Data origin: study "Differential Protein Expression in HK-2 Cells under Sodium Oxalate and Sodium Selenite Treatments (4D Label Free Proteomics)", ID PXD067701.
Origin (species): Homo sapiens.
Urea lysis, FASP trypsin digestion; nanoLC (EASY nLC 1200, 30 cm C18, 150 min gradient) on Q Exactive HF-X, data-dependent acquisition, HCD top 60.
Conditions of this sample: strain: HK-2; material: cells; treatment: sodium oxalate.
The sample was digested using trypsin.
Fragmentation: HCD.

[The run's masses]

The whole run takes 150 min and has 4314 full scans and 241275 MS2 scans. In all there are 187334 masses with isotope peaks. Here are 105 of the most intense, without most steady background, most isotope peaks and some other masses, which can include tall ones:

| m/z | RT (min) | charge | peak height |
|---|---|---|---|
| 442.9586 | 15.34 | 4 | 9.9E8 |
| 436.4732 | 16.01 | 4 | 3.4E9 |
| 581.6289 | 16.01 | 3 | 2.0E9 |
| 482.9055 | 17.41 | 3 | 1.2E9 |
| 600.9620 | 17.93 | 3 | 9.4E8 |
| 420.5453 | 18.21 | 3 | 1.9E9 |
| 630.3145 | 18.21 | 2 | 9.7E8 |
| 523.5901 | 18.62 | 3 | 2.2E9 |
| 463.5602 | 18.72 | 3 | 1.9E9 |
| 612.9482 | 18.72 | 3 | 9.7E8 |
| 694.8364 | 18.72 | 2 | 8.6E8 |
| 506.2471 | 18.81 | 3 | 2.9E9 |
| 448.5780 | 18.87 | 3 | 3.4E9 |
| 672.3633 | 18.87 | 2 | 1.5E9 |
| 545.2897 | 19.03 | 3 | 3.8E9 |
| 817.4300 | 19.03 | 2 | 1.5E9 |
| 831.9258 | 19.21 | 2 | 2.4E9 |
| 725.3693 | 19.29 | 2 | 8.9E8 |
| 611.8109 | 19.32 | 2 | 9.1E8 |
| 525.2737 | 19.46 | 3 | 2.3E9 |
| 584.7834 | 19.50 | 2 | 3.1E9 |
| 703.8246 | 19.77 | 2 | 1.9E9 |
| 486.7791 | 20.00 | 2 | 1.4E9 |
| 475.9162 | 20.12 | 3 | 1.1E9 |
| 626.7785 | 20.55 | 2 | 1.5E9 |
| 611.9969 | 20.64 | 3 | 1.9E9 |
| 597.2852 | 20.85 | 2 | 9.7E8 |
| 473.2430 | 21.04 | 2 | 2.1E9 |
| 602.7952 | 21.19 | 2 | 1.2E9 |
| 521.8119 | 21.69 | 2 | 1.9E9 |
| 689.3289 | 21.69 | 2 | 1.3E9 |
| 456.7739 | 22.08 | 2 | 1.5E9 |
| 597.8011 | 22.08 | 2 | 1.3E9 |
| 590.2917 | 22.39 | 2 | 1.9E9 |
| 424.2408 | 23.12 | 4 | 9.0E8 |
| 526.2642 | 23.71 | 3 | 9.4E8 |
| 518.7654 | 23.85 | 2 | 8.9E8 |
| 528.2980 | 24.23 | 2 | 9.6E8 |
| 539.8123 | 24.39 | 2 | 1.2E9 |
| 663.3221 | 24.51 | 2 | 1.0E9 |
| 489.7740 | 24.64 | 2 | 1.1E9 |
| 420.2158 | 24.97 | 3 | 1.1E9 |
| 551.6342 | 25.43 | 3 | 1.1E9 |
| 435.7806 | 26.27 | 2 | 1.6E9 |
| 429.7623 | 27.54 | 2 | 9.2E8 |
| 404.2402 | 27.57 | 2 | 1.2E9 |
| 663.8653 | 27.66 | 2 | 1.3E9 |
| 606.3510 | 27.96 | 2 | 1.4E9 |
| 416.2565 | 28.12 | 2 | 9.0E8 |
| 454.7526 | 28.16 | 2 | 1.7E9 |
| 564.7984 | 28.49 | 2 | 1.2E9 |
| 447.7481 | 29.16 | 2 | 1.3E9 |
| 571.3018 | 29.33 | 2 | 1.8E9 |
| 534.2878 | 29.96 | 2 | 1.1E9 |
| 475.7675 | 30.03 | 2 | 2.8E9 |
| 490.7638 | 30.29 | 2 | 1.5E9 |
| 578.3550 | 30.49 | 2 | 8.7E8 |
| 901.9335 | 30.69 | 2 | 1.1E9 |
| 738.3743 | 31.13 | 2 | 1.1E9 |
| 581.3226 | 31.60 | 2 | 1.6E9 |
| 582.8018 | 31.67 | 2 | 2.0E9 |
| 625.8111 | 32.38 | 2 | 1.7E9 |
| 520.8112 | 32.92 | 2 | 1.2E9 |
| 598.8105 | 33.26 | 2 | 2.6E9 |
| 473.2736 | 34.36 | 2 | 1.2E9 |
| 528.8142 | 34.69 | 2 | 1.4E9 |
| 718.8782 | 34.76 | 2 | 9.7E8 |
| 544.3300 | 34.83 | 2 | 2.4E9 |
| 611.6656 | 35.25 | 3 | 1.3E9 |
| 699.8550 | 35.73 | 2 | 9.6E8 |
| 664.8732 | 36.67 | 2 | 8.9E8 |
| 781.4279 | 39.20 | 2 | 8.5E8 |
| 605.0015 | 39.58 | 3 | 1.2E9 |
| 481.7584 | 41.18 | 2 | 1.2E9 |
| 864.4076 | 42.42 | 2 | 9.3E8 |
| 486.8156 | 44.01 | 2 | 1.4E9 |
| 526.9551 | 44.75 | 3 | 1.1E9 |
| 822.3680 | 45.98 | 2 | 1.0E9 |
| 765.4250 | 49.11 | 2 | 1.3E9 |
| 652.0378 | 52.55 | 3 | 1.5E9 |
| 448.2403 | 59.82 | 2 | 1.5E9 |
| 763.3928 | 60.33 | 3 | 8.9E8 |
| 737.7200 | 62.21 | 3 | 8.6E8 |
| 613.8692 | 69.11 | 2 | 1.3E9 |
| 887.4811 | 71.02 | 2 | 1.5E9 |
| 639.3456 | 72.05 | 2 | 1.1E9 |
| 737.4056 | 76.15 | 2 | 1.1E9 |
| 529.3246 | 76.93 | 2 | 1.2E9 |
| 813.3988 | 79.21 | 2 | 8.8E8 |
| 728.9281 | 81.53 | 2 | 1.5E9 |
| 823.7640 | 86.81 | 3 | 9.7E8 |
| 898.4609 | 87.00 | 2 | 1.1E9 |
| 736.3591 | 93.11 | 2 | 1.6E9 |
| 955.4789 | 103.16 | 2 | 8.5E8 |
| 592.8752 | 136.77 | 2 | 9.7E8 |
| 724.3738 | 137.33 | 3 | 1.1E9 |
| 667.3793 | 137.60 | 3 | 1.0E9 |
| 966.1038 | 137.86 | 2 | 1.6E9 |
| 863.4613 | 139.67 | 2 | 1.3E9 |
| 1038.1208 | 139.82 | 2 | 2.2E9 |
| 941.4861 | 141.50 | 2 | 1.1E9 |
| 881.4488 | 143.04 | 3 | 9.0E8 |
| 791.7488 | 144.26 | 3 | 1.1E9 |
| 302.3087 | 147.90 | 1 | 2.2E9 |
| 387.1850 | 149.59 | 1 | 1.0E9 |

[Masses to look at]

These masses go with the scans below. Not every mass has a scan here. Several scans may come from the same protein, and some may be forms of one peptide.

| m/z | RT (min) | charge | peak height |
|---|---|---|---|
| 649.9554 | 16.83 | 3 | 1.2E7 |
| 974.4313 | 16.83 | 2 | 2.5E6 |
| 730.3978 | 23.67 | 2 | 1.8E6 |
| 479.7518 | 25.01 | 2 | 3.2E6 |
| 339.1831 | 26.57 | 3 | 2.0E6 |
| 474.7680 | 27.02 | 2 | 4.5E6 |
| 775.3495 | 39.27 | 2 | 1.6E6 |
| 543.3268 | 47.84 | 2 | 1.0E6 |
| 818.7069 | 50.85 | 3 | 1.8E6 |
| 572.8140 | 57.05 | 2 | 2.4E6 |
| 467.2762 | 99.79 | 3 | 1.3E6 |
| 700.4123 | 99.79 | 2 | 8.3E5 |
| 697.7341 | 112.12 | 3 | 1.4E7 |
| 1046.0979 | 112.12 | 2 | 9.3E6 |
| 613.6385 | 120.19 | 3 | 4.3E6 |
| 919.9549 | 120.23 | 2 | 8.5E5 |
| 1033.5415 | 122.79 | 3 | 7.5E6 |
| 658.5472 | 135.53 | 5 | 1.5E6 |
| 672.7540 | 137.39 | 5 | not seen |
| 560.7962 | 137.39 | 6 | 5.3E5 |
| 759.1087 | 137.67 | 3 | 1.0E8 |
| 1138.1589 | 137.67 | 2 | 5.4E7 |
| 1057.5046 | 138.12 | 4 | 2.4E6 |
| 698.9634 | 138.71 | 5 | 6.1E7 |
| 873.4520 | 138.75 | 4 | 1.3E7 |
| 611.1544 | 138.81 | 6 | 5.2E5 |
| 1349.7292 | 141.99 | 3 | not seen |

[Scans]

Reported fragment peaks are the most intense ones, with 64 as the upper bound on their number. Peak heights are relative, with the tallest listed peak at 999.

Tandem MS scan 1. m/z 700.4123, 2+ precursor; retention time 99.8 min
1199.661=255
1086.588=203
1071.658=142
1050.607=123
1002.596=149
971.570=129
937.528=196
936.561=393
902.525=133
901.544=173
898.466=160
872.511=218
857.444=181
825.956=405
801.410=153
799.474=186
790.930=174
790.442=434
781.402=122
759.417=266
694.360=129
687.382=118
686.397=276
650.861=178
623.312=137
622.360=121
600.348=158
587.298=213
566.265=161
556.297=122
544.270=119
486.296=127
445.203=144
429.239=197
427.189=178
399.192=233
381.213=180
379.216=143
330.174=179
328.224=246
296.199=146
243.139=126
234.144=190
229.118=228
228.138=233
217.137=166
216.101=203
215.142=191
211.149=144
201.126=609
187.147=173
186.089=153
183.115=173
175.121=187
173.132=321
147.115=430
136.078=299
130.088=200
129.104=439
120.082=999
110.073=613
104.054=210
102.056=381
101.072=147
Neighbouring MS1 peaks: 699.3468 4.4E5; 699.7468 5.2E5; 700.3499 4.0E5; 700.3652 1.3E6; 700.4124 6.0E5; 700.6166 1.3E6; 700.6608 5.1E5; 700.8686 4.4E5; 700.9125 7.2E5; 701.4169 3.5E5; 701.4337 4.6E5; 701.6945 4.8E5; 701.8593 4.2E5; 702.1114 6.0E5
Peptide: VTLDVLHQIFSK (confidence 99%)
Protein: Polypyrimidine tract-binding protein 1 (PTBP1, P26599) (or a close relative)
Explained peaks: {"Q immonium": 101.072, "H immonium": 110.073, "F immonium": 120.082, "y1-H2O+": 129.104, "y1-NH3+": 130.088, "y1+": 147.115, "a2+": 173.132, "b2-H2O+": 183.115, "b2+": 201.126, "y2+": 234.144, "b3-H2O+": 296.199, "y3+": 381.213, "b4+": 429.239, "y8++": 486.296, "y10++": 600.348, "y5+": 622.360, "y11++": 650.861, "y6+": 759.417, "y7+": 872.511, "y8+": 971.570, "y9+": 1086.588, "y10+": 1199.661}

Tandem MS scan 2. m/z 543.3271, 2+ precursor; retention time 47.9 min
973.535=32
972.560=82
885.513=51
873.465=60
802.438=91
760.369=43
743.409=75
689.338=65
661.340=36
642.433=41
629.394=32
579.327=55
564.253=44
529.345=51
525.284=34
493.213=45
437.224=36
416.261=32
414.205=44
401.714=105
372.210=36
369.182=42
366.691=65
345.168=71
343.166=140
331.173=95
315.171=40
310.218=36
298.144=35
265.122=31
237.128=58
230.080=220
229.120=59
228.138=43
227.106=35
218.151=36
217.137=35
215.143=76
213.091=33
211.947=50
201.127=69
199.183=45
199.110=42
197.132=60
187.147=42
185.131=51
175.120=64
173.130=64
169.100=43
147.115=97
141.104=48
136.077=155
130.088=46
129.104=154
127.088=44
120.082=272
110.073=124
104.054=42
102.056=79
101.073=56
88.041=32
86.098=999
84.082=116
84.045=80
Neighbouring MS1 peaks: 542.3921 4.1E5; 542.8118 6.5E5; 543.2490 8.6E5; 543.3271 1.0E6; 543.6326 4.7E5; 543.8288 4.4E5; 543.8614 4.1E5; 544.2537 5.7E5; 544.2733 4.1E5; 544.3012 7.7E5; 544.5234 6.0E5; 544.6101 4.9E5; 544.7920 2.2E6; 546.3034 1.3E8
Peptide: ISDQLLQIR (confidence 80%)
Protein: Transportin-3 (TNPO3, Q9Y5L0), if the peptide is right
Explained peaks: {"Q-NH3 immonium": 84.045, "L/I immonium": 86.098, "D immonium": 88.041, "Q immonium": 101.073, "a2+": 173.130, "y1+": 175.120, "b2+": 201.127, "b3-H2O+": 298.144, "y3+": 416.261, "y4+": 529.345, "y5+": 642.433, "y7+": 885.513, "y8+": 972.560}

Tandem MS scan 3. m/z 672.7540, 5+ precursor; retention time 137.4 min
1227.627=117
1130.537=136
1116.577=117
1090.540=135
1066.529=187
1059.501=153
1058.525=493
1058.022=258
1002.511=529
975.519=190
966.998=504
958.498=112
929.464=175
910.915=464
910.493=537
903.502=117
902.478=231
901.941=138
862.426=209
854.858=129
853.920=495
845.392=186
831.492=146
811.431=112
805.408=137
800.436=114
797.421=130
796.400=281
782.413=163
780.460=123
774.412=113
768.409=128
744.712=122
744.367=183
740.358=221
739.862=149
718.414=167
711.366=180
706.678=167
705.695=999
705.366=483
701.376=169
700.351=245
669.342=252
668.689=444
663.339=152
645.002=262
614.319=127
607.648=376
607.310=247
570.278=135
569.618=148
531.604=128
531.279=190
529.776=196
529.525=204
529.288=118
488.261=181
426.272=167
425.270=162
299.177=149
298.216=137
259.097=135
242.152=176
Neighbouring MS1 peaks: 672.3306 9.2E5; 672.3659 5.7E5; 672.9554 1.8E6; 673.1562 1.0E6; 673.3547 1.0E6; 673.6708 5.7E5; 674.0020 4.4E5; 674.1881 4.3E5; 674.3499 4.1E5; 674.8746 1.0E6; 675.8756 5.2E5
Peptide: ALIQMGSVEEAVQALIDLHNHDLGENHHLR (confidence 99%)
Protein: Polypyrimidine tract-binding protein 1 (PTBP1, P26599)
Explained peaks: {"int. IQ": 242.152, "b3+": 298.216, "y3+": 425.270, "b4+": 426.272, "y8++": 488.261, "y13+++": 531.279, "y14+++": 569.618, "y15+++": 607.310, "y15+++ 13C": 607.648, "y16+++": 645.002, "y17+++": 668.689, "p-NH3^5": 669.342, "b7+": 701.376, "y18+++": 711.366, "y12++": 739.862, "y12++ 13C": 740.358, "b8-H2O+": 782.413, "y13++": 796.400, "b8+": 800.436, "y6+": 805.408, "y7-NH3+": 845.392, "y14++": 853.920, "y7+": 862.426, "y15-NH3++": 901.941, "b9+": 929.464, "y8-NH3+": 958.498, "y16++": 966.998, "y8+": 975.519, "y17++": 1002.511, "y18-NH3++": 1058.022, "b10+": 1058.525, "y18++": 1066.529, "y9+": 1090.540, "y10+": 1227.627}

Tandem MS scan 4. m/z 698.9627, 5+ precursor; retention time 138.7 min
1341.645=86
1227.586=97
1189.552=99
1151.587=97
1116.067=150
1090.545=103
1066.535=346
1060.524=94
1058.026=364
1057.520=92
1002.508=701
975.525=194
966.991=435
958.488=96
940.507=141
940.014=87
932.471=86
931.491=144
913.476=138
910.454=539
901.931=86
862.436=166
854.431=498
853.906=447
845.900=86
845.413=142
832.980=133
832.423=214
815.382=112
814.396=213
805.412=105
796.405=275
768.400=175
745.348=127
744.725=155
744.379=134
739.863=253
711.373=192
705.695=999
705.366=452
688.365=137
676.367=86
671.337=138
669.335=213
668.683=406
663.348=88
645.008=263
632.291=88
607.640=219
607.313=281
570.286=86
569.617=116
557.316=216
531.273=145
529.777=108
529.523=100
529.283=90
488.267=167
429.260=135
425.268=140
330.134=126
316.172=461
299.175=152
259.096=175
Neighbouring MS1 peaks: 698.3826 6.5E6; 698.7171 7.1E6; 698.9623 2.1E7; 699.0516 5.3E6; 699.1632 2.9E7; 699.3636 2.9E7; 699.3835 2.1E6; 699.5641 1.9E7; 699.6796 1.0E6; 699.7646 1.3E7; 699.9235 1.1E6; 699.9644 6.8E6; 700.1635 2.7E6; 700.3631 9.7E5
Compared with scan 3, the neutral mass is about 131.04 Da heavier. Recurring here: scan 3's y14+++, y15+++, y16++, y16+++, y17++, y17+++, y18++ and y18+++. Moved by the same mass: that scan's b3+ to 429.260 (b4+ here), b4+ to 557.316 (b5+ here), b7+ to 832.423 (b8+ here), b8+ to 931.491 (b9+ here), b9+ to 1060.524 (b10+ here).
Peptide: MALIQMGSVEEAVQALIDLHNHDLGENHHLR (confidence 99%)
Protein: Polypyrimidine tract-binding protein 1 (PTBP1, P26599)
Explained peaks: {"int. EE": 259.096, "int. AVQ": 299.175, "b3+": 316.172, "int. EEA": 330.134, "y3+": 425.268, "b4+": 429.260, "y8++": 488.267, "y13+++": 531.273, "b5+": 557.316, "y14+++": 569.617, "y15+++": 607.313, "y16+++": 645.008, "y17+++": 668.683, "y11++": 671.337, "y5+": 676.367, "b6+": 688.365, "y18+++": 711.373, "y12++": 739.863, "y19+++": 744.379, "y13++": 796.405, "y6+": 805.412, "b8-H2O+": 814.396, "b8-NH3+": 815.382, "b8+": 832.423, "y7-NH3+": 845.413, "y14++": 853.906, "y7+": 862.436, "y15-NH3++": 901.931, "y15++": 910.454, "b9-H2O+": 913.476, "b9+": 931.491, "y8-NH3+": 958.488, "y16++": 966.991, "y8+": 975.525, "y17++": 1002.508, "y18-H2O++": 1057.520, "y18-NH3++": 1058.026, "b10+": 1060.524, "y18++": 1066.535, "y9+": 1090.545, "y19++": 1116.067, "y20++": 1151.587, "b11+": 1189.552, "y10+": 1227.586, "y11+": 1341.645}

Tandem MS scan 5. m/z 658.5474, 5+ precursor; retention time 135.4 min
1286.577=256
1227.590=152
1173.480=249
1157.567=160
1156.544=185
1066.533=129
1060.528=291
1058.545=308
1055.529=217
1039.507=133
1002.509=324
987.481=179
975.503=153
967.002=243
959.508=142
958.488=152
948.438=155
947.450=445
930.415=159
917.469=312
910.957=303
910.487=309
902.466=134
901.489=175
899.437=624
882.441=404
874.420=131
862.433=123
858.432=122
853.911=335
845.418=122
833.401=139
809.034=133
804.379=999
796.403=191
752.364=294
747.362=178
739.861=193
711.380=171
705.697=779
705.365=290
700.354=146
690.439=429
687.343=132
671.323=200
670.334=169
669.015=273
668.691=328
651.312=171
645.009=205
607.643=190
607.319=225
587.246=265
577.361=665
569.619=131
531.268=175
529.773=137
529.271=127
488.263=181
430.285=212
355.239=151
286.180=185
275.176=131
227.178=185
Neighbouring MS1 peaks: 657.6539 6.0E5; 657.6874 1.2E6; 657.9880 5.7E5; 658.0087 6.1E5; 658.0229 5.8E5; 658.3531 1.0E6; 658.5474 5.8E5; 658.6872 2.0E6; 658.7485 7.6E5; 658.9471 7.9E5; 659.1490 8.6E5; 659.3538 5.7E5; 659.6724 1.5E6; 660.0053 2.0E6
Against scan 3, the neutral mass is about 71.03 Da lighter. The peaks in common include that scan's y13++, y13+++, y14++, y14+++, y16++, y16+++, y17++ and y18++. Shifted by that mass: scan 3's b3+ to 227.178 (b2+ here), b4+ to 355.239 (b3+ here), b9+ to 858.432 (b8+ here), b10+ to 987.481 (b9+ here).
Peptide: LIQMGSVEEAVQALIDLHNHDLGENHHLR (confidence 99%)
Protein: Polypyrimidine tract-binding protein 1 (PTBP1, P26599)
Explained peaks: {"b2+": 227.178, "b3+": 355.239, "y8++": 488.263, "y13+++": 531.268, "y14+++": 569.619, "y16+++": 645.009, "y11++": 671.323, "b7-H2O+": 711.380, "y12++": 739.861, "y13++": 796.403, "y7-NH3+": 845.418, "y14++": 853.911, "b8+": 858.432, "y7+": 862.433, "y8-NH3+": 958.488, "y16++": 967.002, "y8+": 975.503, "b9+": 987.481, "y17++": 1002.509, "y18++": 1066.533, "b11+": 1157.567, "y10+": 1227.590}

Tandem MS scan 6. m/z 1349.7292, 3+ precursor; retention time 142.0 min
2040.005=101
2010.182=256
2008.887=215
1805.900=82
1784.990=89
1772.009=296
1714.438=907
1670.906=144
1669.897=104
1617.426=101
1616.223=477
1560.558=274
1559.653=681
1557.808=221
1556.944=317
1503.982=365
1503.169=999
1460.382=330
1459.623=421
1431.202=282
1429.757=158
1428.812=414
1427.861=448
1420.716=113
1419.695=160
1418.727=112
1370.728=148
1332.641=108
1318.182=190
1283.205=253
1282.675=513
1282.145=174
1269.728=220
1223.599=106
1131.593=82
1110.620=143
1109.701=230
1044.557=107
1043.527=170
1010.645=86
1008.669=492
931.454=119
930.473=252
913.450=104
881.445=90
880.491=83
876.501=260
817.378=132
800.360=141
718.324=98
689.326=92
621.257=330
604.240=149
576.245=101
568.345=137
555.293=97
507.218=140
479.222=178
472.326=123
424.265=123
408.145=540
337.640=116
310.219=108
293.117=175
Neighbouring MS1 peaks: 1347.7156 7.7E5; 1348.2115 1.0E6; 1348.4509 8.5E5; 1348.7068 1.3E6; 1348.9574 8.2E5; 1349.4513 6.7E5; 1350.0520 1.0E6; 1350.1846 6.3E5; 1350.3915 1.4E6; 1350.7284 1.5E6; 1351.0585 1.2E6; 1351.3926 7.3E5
Peptide: YEDVNPVLLSGPEAPWRDPELLEGTC[+57.0215]TPVQLVALIR (confidence 90%)
Protein: Multiple inositol polyphosphate phosphatase 1 (MINPP1, Q9UNW1)
Explained peaks: {"b2+": 293.117, "b3+": 408.145, "y4+": 472.326, "b4+": 507.218, "b5-NH3+": 604.240, "b5+": 621.257, "b6+": 718.324, "b7-NH3+": 800.360, "b7+": 817.378, "b8-NH3+": 913.450, "b8+": 930.473, "y9+": 1008.669, "b9+": 1043.527, "y10+": 1109.701, "y11+": 1269.728, "y15+": 1669.897, "y15+ 13C": 1670.906}

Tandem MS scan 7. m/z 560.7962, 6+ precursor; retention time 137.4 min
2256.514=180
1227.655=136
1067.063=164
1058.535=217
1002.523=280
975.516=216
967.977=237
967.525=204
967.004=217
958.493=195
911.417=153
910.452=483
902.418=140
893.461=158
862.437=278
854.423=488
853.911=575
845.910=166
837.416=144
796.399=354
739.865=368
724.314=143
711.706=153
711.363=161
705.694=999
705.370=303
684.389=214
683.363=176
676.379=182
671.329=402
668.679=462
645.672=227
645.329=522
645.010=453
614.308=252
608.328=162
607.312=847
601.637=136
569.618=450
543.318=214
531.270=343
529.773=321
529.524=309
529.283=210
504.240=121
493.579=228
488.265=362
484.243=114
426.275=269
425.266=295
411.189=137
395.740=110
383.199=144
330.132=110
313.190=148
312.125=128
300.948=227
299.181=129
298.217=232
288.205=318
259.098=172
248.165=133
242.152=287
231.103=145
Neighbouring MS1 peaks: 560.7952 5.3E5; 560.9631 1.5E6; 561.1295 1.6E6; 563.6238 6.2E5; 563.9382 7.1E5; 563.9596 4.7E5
The same neutral mass as scan 3, in a different charge state and at about the same time. Recurring here: that scan's y14++, y14+++, y15+++, y16++, y16+++, y17++, y17+++ and y18+++.
Peptide: ALIQMGSVEEAVQALIDLHNHDLGENHHLR (confidence 99%)
Protein: Polypyrimidine tract-binding protein 1 (PTBP1, P26599)
Explained peaks: {"int. IQ": 242.152, "y2+": 288.205, "b3+": 298.217, "int. EEA-H2O": 312.125, "int. QAL": 313.190, "int. EEA": 330.132, "y3+": 425.266, "b4+": 426.275, "y8++": 488.265, "y12+++": 493.579, "y13+++": 531.270, "y14+++": 569.618, "y15+++": 607.312, "y10++": 614.308, "y16+++": 645.010, "y17+++": 668.679, "y11++": 671.329, "y5+": 676.379, "b7-H2O+": 683.363, "y18+++": 711.363, "y12++": 739.865, "y13++": 796.399, "y14++": 853.911, "y7+": 862.437, "y15++": 910.452, "y8-NH3+": 958.493, "y16++": 967.004, "y8+": 975.516, "y17++": 1002.523, "b10+": 1058.535, "b20++": 1067.063}

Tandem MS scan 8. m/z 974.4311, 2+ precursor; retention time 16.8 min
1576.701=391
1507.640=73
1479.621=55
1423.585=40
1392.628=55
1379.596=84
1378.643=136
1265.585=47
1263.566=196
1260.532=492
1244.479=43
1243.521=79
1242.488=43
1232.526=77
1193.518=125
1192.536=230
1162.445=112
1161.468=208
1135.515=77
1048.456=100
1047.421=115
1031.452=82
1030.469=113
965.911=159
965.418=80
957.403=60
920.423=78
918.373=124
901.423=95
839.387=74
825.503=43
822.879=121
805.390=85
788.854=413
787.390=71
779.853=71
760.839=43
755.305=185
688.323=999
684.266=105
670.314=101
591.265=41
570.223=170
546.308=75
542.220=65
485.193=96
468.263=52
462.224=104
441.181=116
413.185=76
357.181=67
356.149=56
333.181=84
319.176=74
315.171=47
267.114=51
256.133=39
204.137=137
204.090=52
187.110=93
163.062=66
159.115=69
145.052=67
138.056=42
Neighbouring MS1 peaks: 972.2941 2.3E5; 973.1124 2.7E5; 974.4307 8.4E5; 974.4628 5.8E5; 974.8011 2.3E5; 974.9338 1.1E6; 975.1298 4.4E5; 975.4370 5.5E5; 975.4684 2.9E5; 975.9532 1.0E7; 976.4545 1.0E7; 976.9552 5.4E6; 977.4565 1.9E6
Peptide: SSEHENAYENVPEEEGK (confidence 99%)
Protein: PDZK1-interacting protein 1 (PDZK1IP1, Q13113)
Explained peaks: {"y2-NH3+": 187.110, "y2+": 204.137, "int. EH": 267.114, "y3-H2O+": 315.171, "y3+": 333.181, "int. PEE": 356.149, "a4+": 413.185, "b4+": 441.181, "y4+": 462.224, "int. PEEE": 485.193, "int. PEEEG": 542.220, "b5+": 570.223, "y5+": 591.265, "y6-H2O+": 670.314, "b6+": 684.266, "y6+": 688.323, "b7+": 755.305, "y7+": 787.390, "y14++": 822.879, "y8+": 901.423, "b8+": 918.373, "p-H2O++": 965.418, "p-NH3++": 965.911, "y9+": 1030.469, "b9+": 1047.421, "b10+": 1161.468, "a11+": 1232.526, "b11-NH3+": 1243.521, "b11+": 1260.532, "y12+": 1378.643, "y13+": 1507.640}

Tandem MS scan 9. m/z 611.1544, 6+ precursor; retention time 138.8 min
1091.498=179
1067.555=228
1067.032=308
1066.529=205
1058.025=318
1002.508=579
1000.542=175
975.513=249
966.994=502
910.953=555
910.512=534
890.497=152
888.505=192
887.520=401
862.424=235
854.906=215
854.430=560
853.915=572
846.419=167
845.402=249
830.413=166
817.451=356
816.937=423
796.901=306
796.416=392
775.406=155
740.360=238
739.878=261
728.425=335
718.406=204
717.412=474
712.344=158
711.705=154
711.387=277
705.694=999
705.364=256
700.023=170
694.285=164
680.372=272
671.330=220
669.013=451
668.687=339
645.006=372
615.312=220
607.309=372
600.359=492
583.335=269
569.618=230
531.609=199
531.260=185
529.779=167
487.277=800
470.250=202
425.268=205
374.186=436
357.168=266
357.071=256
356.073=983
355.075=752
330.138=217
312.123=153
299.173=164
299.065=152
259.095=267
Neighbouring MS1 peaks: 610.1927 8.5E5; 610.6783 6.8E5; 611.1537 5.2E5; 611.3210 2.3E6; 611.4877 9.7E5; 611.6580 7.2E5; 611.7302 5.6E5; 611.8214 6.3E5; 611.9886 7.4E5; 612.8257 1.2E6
Peptide: K[+43.0058]MALIQMGSVEEAVQALIDLHNHDLGENHHLR (confidence 30%); else [+43.0058]-KMALIQMGSVEEAVQALIDLHNHDLGENHHLR (confidence 10%)
Protein: Polypyrimidine tract-binding protein 1 (PTBP1, P26599), if the peptide is right
Explained peaks (best match): {"int. AVQ": 299.173, "b3-NH3+": 357.168, "b3+": 374.186, "y3+": 425.268, "b4-NH3+": 470.250, "b4+": 487.277, "y13+++": 531.260, "y14+++": 569.618, "b5-NH3+": 583.335, "b5+": 600.359, "y15+++": 607.309, "y16+++": 645.006, "y17+++": 668.687, "y11++": 671.330, "b6-NH3+": 711.387, "b6+": 728.425, "y13++": 796.416, "y7-NH3+": 845.402, "y14++": 853.915, "y7+": 862.424, "y16++": 966.994, "y8+": 975.513, "y17++": 1002.508, "y18-NH3++": 1058.025, "y18++": 1066.529, "y18++ 13C": 1067.032}

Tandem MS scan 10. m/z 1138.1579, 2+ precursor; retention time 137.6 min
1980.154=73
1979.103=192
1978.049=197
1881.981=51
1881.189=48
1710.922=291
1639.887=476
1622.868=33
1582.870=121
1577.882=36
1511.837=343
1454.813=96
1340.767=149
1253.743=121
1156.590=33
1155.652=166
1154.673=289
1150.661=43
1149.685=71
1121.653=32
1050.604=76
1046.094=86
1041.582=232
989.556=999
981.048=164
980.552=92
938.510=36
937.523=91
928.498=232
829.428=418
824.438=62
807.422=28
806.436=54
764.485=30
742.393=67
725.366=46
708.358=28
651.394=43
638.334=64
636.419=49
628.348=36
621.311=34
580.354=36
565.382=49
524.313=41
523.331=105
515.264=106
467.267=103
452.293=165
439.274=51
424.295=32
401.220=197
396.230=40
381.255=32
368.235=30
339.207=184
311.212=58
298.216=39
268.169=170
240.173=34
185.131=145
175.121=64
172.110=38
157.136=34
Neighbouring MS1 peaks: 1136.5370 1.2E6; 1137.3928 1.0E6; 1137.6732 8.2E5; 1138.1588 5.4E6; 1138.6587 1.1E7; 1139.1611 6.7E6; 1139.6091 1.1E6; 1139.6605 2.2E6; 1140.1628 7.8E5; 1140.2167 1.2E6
Peptide: IAIPGLAGAGNSVLLVSNLNPER (confidence 99%)
Protein: Polypyrimidine tract-binding protein 1 (PTBP1, P26599)
Explained peaks: {"a2+": 157.136, "y1+": 175.121, "b2+": 185.131, "int. IPG": 268.169, "b3+": 298.216, "int. AIPG": 339.207, "int. IPGL": 381.255, "int. PGLAG": 396.230, "y3+": 401.220, "a5+": 424.295, "b5+": 452.293, "int. PGLAGA": 467.267, "y4+": 515.264, "b6+": 565.382, "y5+": 628.348, "b7+": 636.419, "y6-NH3+": 725.366, "y6+": 742.393, "b9+": 764.485, "y7+": 829.428, "y8+": 928.498, "y20-H2O++": 980.552, "y20-NH3++": 981.048, "y20++": 989.556, "y9+": 1041.582, "y21++": 1046.094, "b13+": 1121.653, "y10+": 1154.673, "y11+": 1253.743, "y12+": 1340.767, "y13+": 1454.813, "y14+": 1511.837, "y15+": 1582.870, "y16-NH3+": 1622.868, "y16+": 1639.887, "y17+": 1710.922}

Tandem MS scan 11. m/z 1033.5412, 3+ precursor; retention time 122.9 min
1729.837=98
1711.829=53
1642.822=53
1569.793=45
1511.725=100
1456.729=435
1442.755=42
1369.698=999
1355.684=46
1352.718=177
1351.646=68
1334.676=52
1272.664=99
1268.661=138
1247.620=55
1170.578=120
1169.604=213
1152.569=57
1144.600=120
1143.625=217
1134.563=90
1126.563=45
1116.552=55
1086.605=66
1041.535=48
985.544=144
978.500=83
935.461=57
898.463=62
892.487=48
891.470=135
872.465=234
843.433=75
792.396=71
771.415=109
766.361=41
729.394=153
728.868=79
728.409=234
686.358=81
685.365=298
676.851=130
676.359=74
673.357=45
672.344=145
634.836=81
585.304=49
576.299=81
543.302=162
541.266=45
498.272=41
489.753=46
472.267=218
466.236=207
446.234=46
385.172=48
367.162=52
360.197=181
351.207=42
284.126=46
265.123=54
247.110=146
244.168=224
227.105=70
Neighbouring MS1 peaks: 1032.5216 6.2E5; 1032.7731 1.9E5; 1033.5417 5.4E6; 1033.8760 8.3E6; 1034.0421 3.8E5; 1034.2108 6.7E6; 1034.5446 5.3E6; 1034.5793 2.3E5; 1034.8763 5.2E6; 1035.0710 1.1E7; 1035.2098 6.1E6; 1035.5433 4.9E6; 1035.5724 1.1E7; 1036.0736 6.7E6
Peptide: YTLPPGVDPTQVSSSLSPEGTLTVEAPMPK (confidence 99%)
Protein: Heat shock protein beta-1 (HSPB1, P04792)
Explained peaks: {"int. PE": 227.105, "y2+": 244.168, "b2-H2O+": 247.110, "b2+": 265.123, "int. PEG": 284.126, "int. PPGV": 351.207, "b3-H2O+": 360.197, "int. PPGVD": 466.236, "y4+": 472.267, "y5+": 543.302, "y6+": 672.344, "y13-H2O++": 676.359, "y13-NH3++": 676.851, "y13++": 685.365, "b7+": 728.409, "y14++": 728.868, "y7+": 771.415, "b8+": 843.433, "y8+": 872.465, "y9+": 985.544, "b10+": 1041.535, "y10+": 1086.605, "y11-NH3+": 1126.563, "y11+": 1143.625, "b11-NH3+": 1152.569, "b11+": 1169.604, "b12+": 1268.661, "y12+": 1272.664, "b13+": 1355.684, "y13+": 1369.698, "b14+": 1442.755, "y14+": 1456.729, "b15-H2O+": 1511.725, "y15+": 1569.793, "b16+": 1642.822, "b17-H2O+": 1711.829, "b17+": 1729.837}

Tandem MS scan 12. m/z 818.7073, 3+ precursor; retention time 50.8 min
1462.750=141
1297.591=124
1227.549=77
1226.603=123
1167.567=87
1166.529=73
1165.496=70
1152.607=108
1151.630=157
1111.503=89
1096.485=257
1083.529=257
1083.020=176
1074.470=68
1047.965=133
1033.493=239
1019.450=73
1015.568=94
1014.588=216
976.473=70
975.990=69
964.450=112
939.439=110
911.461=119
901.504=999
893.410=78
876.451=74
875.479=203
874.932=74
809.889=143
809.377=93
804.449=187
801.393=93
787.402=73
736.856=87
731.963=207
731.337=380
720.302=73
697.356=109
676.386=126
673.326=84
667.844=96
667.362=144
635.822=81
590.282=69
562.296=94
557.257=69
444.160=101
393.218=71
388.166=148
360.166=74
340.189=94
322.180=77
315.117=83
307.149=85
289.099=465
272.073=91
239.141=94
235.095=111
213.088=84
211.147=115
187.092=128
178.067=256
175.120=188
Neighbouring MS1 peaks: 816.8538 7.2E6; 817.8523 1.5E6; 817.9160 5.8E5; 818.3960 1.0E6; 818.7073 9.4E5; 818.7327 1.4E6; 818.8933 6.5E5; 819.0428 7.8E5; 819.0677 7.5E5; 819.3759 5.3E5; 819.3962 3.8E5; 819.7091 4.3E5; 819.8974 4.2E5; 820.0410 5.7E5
Peptide: MMPGC[+57.0215]EIYSDSGNHASMIQGIR (confidence 90%)
Protein: 5-aminolevulinate synthase, non-specific, mitochondrial (ALAS1, P13196)
Explained peaks: {"y1+": 175.120, "a2+": 235.095, "y12++": 635.822, "y20+++": 731.337, "y14++": 736.856, "y7-NH3+": 787.402, "y7+": 804.449, "y15-H2O++": 809.377, "y16++": 874.932, "y8+": 875.479, "y17++": 939.439, "y18++": 1019.450, "y19++": 1047.965, "y20++": 1096.485}

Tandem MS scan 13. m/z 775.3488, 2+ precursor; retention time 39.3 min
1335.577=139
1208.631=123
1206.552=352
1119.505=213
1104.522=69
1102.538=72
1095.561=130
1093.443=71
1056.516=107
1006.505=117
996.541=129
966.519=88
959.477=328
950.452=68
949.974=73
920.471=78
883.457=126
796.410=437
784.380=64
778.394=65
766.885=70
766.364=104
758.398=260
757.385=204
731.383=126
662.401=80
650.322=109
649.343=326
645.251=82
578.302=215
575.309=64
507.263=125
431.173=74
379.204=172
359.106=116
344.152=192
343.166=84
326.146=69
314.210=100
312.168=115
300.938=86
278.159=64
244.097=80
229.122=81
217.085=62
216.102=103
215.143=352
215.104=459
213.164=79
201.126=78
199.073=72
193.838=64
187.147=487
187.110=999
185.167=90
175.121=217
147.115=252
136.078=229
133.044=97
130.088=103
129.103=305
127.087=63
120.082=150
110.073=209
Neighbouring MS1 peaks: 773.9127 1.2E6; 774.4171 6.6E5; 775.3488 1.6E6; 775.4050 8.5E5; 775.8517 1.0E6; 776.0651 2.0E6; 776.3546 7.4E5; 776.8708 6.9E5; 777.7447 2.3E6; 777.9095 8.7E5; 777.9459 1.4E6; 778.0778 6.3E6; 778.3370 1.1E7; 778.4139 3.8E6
Peptide: DVESC[+57.0215]YFAAQTMK (confidence 99%)
Protein: Transportin-3 (TNPO3, Q9Y5L0)
Explained peaks: {"F immonium": 120.082, "y1-H2O+": 129.103, "y1-NH3+": 130.088, "C(cam) immonium": 133.044, "Y immonium": 136.078, "y1+": 147.115, "a2+": 187.110, "int. ES-H2O": 199.073, "int. VE-CO": 201.126, "b2+": 215.104, "int. ES": 217.085, "int. VE": 229.122, "y2+": 278.159, "b3+": 344.152, "y3+": 379.204, "b4+": 431.173, "y4+": 507.263, "y5+": 578.302, "y6+": 649.343, "y7-H2O+": 778.394, "y7+": 796.410, "y8+": 959.477, "y9+": 1119.505, "y10+": 1206.552, "y11+": 1335.577}

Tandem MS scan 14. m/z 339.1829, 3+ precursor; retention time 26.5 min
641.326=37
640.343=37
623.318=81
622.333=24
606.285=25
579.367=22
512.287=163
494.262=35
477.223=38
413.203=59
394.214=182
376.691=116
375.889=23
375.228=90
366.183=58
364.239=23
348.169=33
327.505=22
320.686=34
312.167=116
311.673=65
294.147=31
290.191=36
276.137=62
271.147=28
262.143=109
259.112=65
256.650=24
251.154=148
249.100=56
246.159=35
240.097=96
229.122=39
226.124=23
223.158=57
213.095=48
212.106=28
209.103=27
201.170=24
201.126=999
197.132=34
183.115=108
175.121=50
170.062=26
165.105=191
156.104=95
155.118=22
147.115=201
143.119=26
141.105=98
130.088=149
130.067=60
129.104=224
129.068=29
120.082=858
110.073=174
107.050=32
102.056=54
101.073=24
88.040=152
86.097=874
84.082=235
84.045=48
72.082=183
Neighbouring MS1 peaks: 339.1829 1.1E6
Peptide: DIFQHLDK (confidence 99%)
Protein: Multiple inositol polyphosphate phosphatase 1 (MINPP1, Q9UNW1)
Explained peaks: {"Q-NH3 immonium": 84.045, "K-NH3 immonium": 84.082, "L/I immonium": 86.097, "a1+": 88.040, "Q immonium": 101.073, "H immonium": 110.073, "F immonium": 120.082, "y1-H2O+": 129.104, "y1-NH3+": 130.088, "y1+": 147.115, "a2+": 201.126, "int. HL-CO": 223.158, "b2+": 229.122, "int. HL": 251.154, "y4++": 256.650, "y2+": 262.143, "int. FQ": 276.137, "y5-H2O++": 311.673, "y5-NH3++": 312.167, "int. HLD": 366.183, "y3+": 375.228, "y6++": 394.214, "y4+": 512.287, "y5-H2O+": 622.333, "y5-NH3+": 623.318, "y5+": 640.343, "b5+": 641.326}

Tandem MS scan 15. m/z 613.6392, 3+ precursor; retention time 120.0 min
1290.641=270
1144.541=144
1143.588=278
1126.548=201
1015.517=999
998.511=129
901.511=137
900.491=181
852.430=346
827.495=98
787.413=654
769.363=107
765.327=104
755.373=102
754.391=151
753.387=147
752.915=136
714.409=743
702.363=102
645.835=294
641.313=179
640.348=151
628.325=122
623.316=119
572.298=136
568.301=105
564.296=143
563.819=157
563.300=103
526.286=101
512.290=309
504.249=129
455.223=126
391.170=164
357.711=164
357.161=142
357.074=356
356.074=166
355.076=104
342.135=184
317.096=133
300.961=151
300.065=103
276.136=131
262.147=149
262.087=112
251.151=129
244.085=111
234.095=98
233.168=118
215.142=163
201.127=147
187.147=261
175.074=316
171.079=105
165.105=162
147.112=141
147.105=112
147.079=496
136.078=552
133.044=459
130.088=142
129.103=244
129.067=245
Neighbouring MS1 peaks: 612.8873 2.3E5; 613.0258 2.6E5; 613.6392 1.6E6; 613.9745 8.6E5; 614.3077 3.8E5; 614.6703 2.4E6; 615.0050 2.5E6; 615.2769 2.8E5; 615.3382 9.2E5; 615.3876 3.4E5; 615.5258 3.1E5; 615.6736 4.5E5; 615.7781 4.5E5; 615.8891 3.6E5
Relative to scan 14, this peptide measures about 823.37 Da heavier. Recurring here: that scan's y1+, y4+ and y5+.
Peptide: SSC[+57.0215]TLFQDIFQHLDK (confidence 99%)
Protein: Multiple inositol polyphosphate phosphatase 1 (MINPP1, Q9UNW1)
Explained peaks: {"y1-H2O+": 129.103, "y1-NH3+": 130.088, "C(cam) immonium": 133.044, "a2+": 147.079, "y1+": 147.112, "b2+": 175.074, "b3-H2O+": 317.096, "int. LFQD": 504.249, "y4+": 512.290, "y9-H2O++": 563.300, "y9++": 572.298, "y5-NH3+": 623.316, "y5+": 640.348, "y10++": 645.835, "y11++": 702.363, "y6+": 787.413, "y7+": 900.491, "y8-NH3+": 998.511, "y8+": 1015.517, "y9-NH3+": 1126.548, "y9+": 1143.588, "y10+": 1290.641}

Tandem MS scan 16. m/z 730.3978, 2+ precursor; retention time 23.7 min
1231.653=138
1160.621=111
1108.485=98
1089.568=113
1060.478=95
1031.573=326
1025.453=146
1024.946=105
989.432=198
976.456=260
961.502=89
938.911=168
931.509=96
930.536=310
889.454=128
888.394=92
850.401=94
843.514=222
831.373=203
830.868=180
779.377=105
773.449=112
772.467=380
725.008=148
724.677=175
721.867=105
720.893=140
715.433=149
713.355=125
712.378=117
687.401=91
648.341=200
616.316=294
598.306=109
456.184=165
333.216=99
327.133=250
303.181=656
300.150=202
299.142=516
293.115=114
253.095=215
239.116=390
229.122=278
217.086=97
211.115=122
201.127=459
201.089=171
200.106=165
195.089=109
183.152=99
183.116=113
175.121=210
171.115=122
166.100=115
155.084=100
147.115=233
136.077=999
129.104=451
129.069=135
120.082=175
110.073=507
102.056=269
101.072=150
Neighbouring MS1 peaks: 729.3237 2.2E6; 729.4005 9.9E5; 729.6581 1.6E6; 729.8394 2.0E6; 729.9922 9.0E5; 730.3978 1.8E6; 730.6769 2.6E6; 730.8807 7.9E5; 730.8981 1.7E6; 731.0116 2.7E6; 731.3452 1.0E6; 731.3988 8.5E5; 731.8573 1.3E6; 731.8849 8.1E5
Peptide: EVAETSAGPSVVSVK (confidence 98%)
Protein: 5-aminolevulinate synthase, non-specific, mitochondrial (ALAS1, P13196)
Explained peaks: {"a1+": 102.056, "y1-H2O+": 129.104, "y1+": 147.115, "a2+": 201.127, "b2+": 229.122, "b3+": 300.150, "y3+": 333.216, "y7+": 715.433, "p-NH3++": 721.867, "y8+": 772.467, "y9+": 843.514, "y10+": 930.536, "y11+": 1031.573, "y12+": 1160.621, "y13+": 1231.653}

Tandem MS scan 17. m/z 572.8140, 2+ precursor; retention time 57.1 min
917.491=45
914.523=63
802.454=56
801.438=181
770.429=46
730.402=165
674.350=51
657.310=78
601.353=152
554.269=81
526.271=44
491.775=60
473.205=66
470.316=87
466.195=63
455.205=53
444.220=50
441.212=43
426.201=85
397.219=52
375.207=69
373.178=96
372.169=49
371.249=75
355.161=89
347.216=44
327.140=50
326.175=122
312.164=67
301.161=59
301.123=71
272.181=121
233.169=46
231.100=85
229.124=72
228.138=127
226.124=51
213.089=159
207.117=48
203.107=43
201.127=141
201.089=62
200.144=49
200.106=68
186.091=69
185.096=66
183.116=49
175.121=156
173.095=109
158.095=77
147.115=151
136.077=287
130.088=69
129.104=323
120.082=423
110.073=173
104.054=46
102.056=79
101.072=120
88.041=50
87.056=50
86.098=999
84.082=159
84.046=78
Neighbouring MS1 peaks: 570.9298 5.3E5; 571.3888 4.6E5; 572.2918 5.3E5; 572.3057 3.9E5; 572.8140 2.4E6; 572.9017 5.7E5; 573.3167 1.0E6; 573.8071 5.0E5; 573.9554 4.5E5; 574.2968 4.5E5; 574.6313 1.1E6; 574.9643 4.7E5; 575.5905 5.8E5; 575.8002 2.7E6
Peptide: ETLAEMVVPR (confidence 99%)
Protein: V-type proton ATPase subunit C 1 (ATP6V1C1, P21283)
Explained peaks: {"E-H2O immonium": 84.046, "L/I immonium": 86.098, "a1+": 102.056, "M immonium": 104.054, "y1-NH3+": 158.095, "y1+": 175.121, "a2+": 203.107, "b2-H2O+": 213.089, "b2+": 231.100, "b3-H2O+": 326.175, "y4+": 470.316, "y5+": 601.353, "y6+": 730.402, "y7+": 801.438, "y8+": 914.523}

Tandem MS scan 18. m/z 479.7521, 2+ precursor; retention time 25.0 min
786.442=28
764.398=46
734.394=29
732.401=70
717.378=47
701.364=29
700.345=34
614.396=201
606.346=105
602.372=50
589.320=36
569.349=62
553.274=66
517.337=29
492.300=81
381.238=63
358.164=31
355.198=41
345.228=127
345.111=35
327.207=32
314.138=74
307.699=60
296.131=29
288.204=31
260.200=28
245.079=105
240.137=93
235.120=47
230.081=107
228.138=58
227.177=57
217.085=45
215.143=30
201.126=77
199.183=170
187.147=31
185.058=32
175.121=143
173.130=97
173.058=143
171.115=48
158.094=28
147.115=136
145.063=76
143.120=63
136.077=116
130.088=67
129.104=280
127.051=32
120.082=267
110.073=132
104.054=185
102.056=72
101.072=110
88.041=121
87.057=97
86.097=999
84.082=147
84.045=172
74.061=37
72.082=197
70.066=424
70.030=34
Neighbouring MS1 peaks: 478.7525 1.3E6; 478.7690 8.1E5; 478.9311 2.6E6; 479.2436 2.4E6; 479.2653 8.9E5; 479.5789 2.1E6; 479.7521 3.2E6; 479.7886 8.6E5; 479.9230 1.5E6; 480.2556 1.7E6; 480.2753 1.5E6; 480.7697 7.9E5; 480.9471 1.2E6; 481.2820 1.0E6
Peptide: DGGDPSGLLK (confidence 99%)
Protein: 5-aminolevulinate synthase, non-specific, mitochondrial (ALAS1, P13196)
Explained peaks: {"P immonium": 70.066, "K-NH3 immonium": 84.082, "L/I immonium": 86.097, "a1+": 88.041, "y1-H2O+": 129.104, "y1-NH3+": 130.088, "a2+": 145.063, "y1+": 147.115, "b2+": 173.058, "b3+": 230.081, "y2+": 260.200, "y6++": 307.699, "b4+": 345.111, "y5+": 517.337, "y6+": 614.396, "y8+": 786.442}

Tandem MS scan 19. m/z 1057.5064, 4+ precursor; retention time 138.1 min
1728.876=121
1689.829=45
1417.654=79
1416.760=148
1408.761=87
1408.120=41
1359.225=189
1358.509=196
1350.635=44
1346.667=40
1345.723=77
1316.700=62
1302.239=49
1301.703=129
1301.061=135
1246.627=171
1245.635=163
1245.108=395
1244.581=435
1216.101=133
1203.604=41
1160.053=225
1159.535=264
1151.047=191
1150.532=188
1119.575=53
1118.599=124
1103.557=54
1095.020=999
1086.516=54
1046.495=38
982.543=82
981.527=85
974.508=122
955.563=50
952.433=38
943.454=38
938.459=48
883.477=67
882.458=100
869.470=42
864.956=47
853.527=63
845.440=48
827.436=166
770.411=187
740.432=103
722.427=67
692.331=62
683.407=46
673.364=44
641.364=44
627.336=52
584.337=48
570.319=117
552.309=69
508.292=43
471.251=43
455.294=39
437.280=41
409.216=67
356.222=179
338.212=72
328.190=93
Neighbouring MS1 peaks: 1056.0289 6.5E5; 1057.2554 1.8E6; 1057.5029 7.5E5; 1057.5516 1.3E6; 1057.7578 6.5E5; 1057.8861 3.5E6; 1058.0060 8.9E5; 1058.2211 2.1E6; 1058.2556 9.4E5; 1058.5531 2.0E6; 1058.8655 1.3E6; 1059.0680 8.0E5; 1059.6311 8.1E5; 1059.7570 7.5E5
Peptide: C[+57.0215]MDSSAAFLQGLWQHYHPGLPPPDVADMEFGPPTVNDK with an M+2 precursor (confidence 60%)
Protein: Multiple inositol polyphosphate phosphatase 1 (MINPP1, Q9UNW1), if the peptide is right
Explained peaks: {"y6+": 673.364, "y7+": 770.411, "y8+": 827.436, "y9+": 974.508, "y10-NH3+": 1086.516, "y10+": 1103.557, "b20++": 1150.532}

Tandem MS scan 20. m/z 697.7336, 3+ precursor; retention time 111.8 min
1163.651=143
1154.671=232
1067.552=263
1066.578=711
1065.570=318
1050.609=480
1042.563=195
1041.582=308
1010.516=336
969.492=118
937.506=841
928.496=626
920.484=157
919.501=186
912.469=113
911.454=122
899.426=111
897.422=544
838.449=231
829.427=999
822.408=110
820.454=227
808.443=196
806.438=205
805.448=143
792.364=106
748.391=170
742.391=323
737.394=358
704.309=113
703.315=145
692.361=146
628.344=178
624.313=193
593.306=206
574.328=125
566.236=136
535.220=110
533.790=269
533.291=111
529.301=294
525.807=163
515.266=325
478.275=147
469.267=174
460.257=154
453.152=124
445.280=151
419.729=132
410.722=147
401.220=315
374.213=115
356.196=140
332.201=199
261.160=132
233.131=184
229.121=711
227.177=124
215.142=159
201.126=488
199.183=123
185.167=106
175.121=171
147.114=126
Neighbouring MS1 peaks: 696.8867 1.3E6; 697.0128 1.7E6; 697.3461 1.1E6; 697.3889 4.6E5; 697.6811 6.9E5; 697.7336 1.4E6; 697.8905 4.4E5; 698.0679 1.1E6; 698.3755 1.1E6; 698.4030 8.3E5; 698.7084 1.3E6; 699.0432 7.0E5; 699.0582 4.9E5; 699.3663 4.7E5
Relative to scan 10, this peptide measures about 184.12 Da lighter. Recurring here: scan 10's y3+, y4+, y5+, y6+, y7+, y8+, y9+ and y10+.
Peptide: IPGLAGAGNSVLLVSNLNPER (confidence 99%)
Protein: Polypyrimidine tract-binding protein 1 (PTBP1, P26599)
Explained peaks: {"y1+": 175.121, "y3+": 401.220, "y4+": 515.266, "y5+": 628.344, "y6+": 742.391, "y16++": 820.454, "y7+": 829.427, "b10+": 838.449, "b11-H2O+": 919.501, "b11-NH3+": 920.484, "y8+": 928.496, "y9+": 1041.582, "b12+": 1050.609, "y10+": 1154.671}

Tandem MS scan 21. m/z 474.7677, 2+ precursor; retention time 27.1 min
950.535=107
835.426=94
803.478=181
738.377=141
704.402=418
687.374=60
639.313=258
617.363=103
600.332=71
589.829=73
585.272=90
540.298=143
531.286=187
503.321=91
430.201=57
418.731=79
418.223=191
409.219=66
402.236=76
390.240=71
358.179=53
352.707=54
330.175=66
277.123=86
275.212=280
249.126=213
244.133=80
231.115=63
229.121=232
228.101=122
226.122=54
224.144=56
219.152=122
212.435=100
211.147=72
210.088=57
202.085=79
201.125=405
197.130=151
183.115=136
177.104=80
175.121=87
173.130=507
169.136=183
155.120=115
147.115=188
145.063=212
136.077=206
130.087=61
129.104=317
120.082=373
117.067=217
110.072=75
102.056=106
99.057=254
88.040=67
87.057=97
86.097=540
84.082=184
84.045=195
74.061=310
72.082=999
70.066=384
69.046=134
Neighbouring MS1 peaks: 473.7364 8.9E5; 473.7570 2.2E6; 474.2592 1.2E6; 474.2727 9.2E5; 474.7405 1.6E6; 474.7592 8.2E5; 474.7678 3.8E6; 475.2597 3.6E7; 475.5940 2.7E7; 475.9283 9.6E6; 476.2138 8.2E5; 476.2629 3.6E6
Peptide: IPVTFESR (confidence 65%)
Protein: Heat shock protein beta-1 (HSPB1, P04792), if the peptide is right
Explained peaks: {"P immonium": 70.066, "V immonium": 72.082, "T immonium": 74.061, "E-H2O immonium": 84.045, "L/I immonium": 86.097, "E immonium": 102.056, "F immonium": 120.082, "y1+": 175.121, "b2+": 211.147, "y7-H2O++": 409.219, "y7++": 418.223, "y5+": 639.313, "b6+": 687.374, "y6+": 738.377, "y7+": 835.426}

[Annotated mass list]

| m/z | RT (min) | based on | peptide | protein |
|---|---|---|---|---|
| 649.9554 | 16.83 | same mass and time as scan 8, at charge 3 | SSEHENAYENVPEEEGK | PDZK1IP1 |
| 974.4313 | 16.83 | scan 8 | SSEHENAYENVPEEEGK | PDZK1IP1 |
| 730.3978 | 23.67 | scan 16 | EVAETSAGPSVVSVK | ALAS1 |
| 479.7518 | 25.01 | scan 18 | DGGDPSGLLK | ALAS1 |
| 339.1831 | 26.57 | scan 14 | DIFQHLDK | MINPP1 |
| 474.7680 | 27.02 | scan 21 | IPVTFESR (uncertain) | HSPB1, if the peptide is right |
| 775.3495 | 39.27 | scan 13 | DVESC[+57.0215]YFAAQTMK | TNPO3 |
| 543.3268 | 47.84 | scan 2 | ISDQLLQIR (uncertain) | TNPO3, if the peptide is right |
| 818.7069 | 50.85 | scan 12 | MMPGC[+57.0215]EIYSDSGNHASMIQGIR | ALAS1 |
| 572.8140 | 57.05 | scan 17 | ETLAEMVVPR | ATP6V1C1 |
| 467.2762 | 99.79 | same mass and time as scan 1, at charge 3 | VTLDVLHQIFSK | PTBP1 (or a close relative) |
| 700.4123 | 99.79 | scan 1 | VTLDVLHQIFSK | PTBP1 (or a close relative) |
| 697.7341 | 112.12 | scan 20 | IPGLAGAGNSVLLVSNLNPER | PTBP1 |
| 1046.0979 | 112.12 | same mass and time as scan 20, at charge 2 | IPGLAGAGNSVLLVSNLNPER | PTBP1 |
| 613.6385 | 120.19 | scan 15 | SSC[+57.0215]TLFQDIFQHLDK | MINPP1 |
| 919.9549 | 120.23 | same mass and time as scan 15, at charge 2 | SSC[+57.0215]TLFQDIFQHLDK | MINPP1 |
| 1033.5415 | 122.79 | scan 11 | YTLPPGVDPTQVSSSLSPEGTLTVEAPMPK | HSPB1 |
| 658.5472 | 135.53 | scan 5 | LIQMGSVEEAVQALIDLHNHDLGENHHLR | PTBP1 |
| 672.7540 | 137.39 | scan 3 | ALIQMGSVEEAVQALIDLHNHDLGENHHLR | PTBP1 |
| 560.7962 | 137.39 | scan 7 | ALIQMGSVEEAVQALIDLHNHDLGENHHLR | PTBP1 |
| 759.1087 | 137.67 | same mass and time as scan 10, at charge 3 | IAIPGLAGAGNSVLLVSNLNPER | PTBP1 |
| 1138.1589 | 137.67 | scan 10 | IAIPGLAGAGNSVLLVSNLNPER | PTBP1 |
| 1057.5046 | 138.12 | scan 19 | C[+57.0215]MDSSAAFLQGLWQHYHPGLPPPDVADMEFGPPTVNDK with an M+2 precursor (uncertain) | MINPP1, if the peptide is right |
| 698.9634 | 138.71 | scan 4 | MALIQMGSVEEAVQALIDLHNHDLGENHHLR | PTBP1 |
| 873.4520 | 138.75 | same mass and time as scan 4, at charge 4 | MALIQMGSVEEAVQALIDLHNHDLGENHHLR | PTBP1 |
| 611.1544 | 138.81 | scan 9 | K[+43.0058]MALIQMGSVEEAVQALIDLHNHDLGENHHLR (only a guess) | PTBP1, if the peptide is right |
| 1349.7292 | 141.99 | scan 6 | YEDVNPVLLSGPEAPWRDPELLEGTC[+57.0215]TPVQLVALIR | MINPP1 |

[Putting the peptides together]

- Scans 1, 3, 4, 5, 7, 10 and 20: 6 peptides of Polypyrimidine tract-binding protein 1 (PTBP1, P26599). These scans cover residues 195-206, 352-374 and 519-549 of its 557 residues. 1 of the peptides could also come from a close relative. Scan 9 may belong here too.
- Scans 6, 14 and 15: 3 peptides of Multiple inositol polyphosphate phosphatase 1 (MINPP1, Q9UNW1). These scans cover residues 53-88 and 335-349 of its 487 residues. Scan 19 may belong here too.
- Scans 12, 16 and 18: 3 peptides of 5-aminolevulinate synthase, non-specific, mitochondrial (ALAS1, P13196). These scans cover residues 143-157, 159-168 and 326-347 of its 640 residues.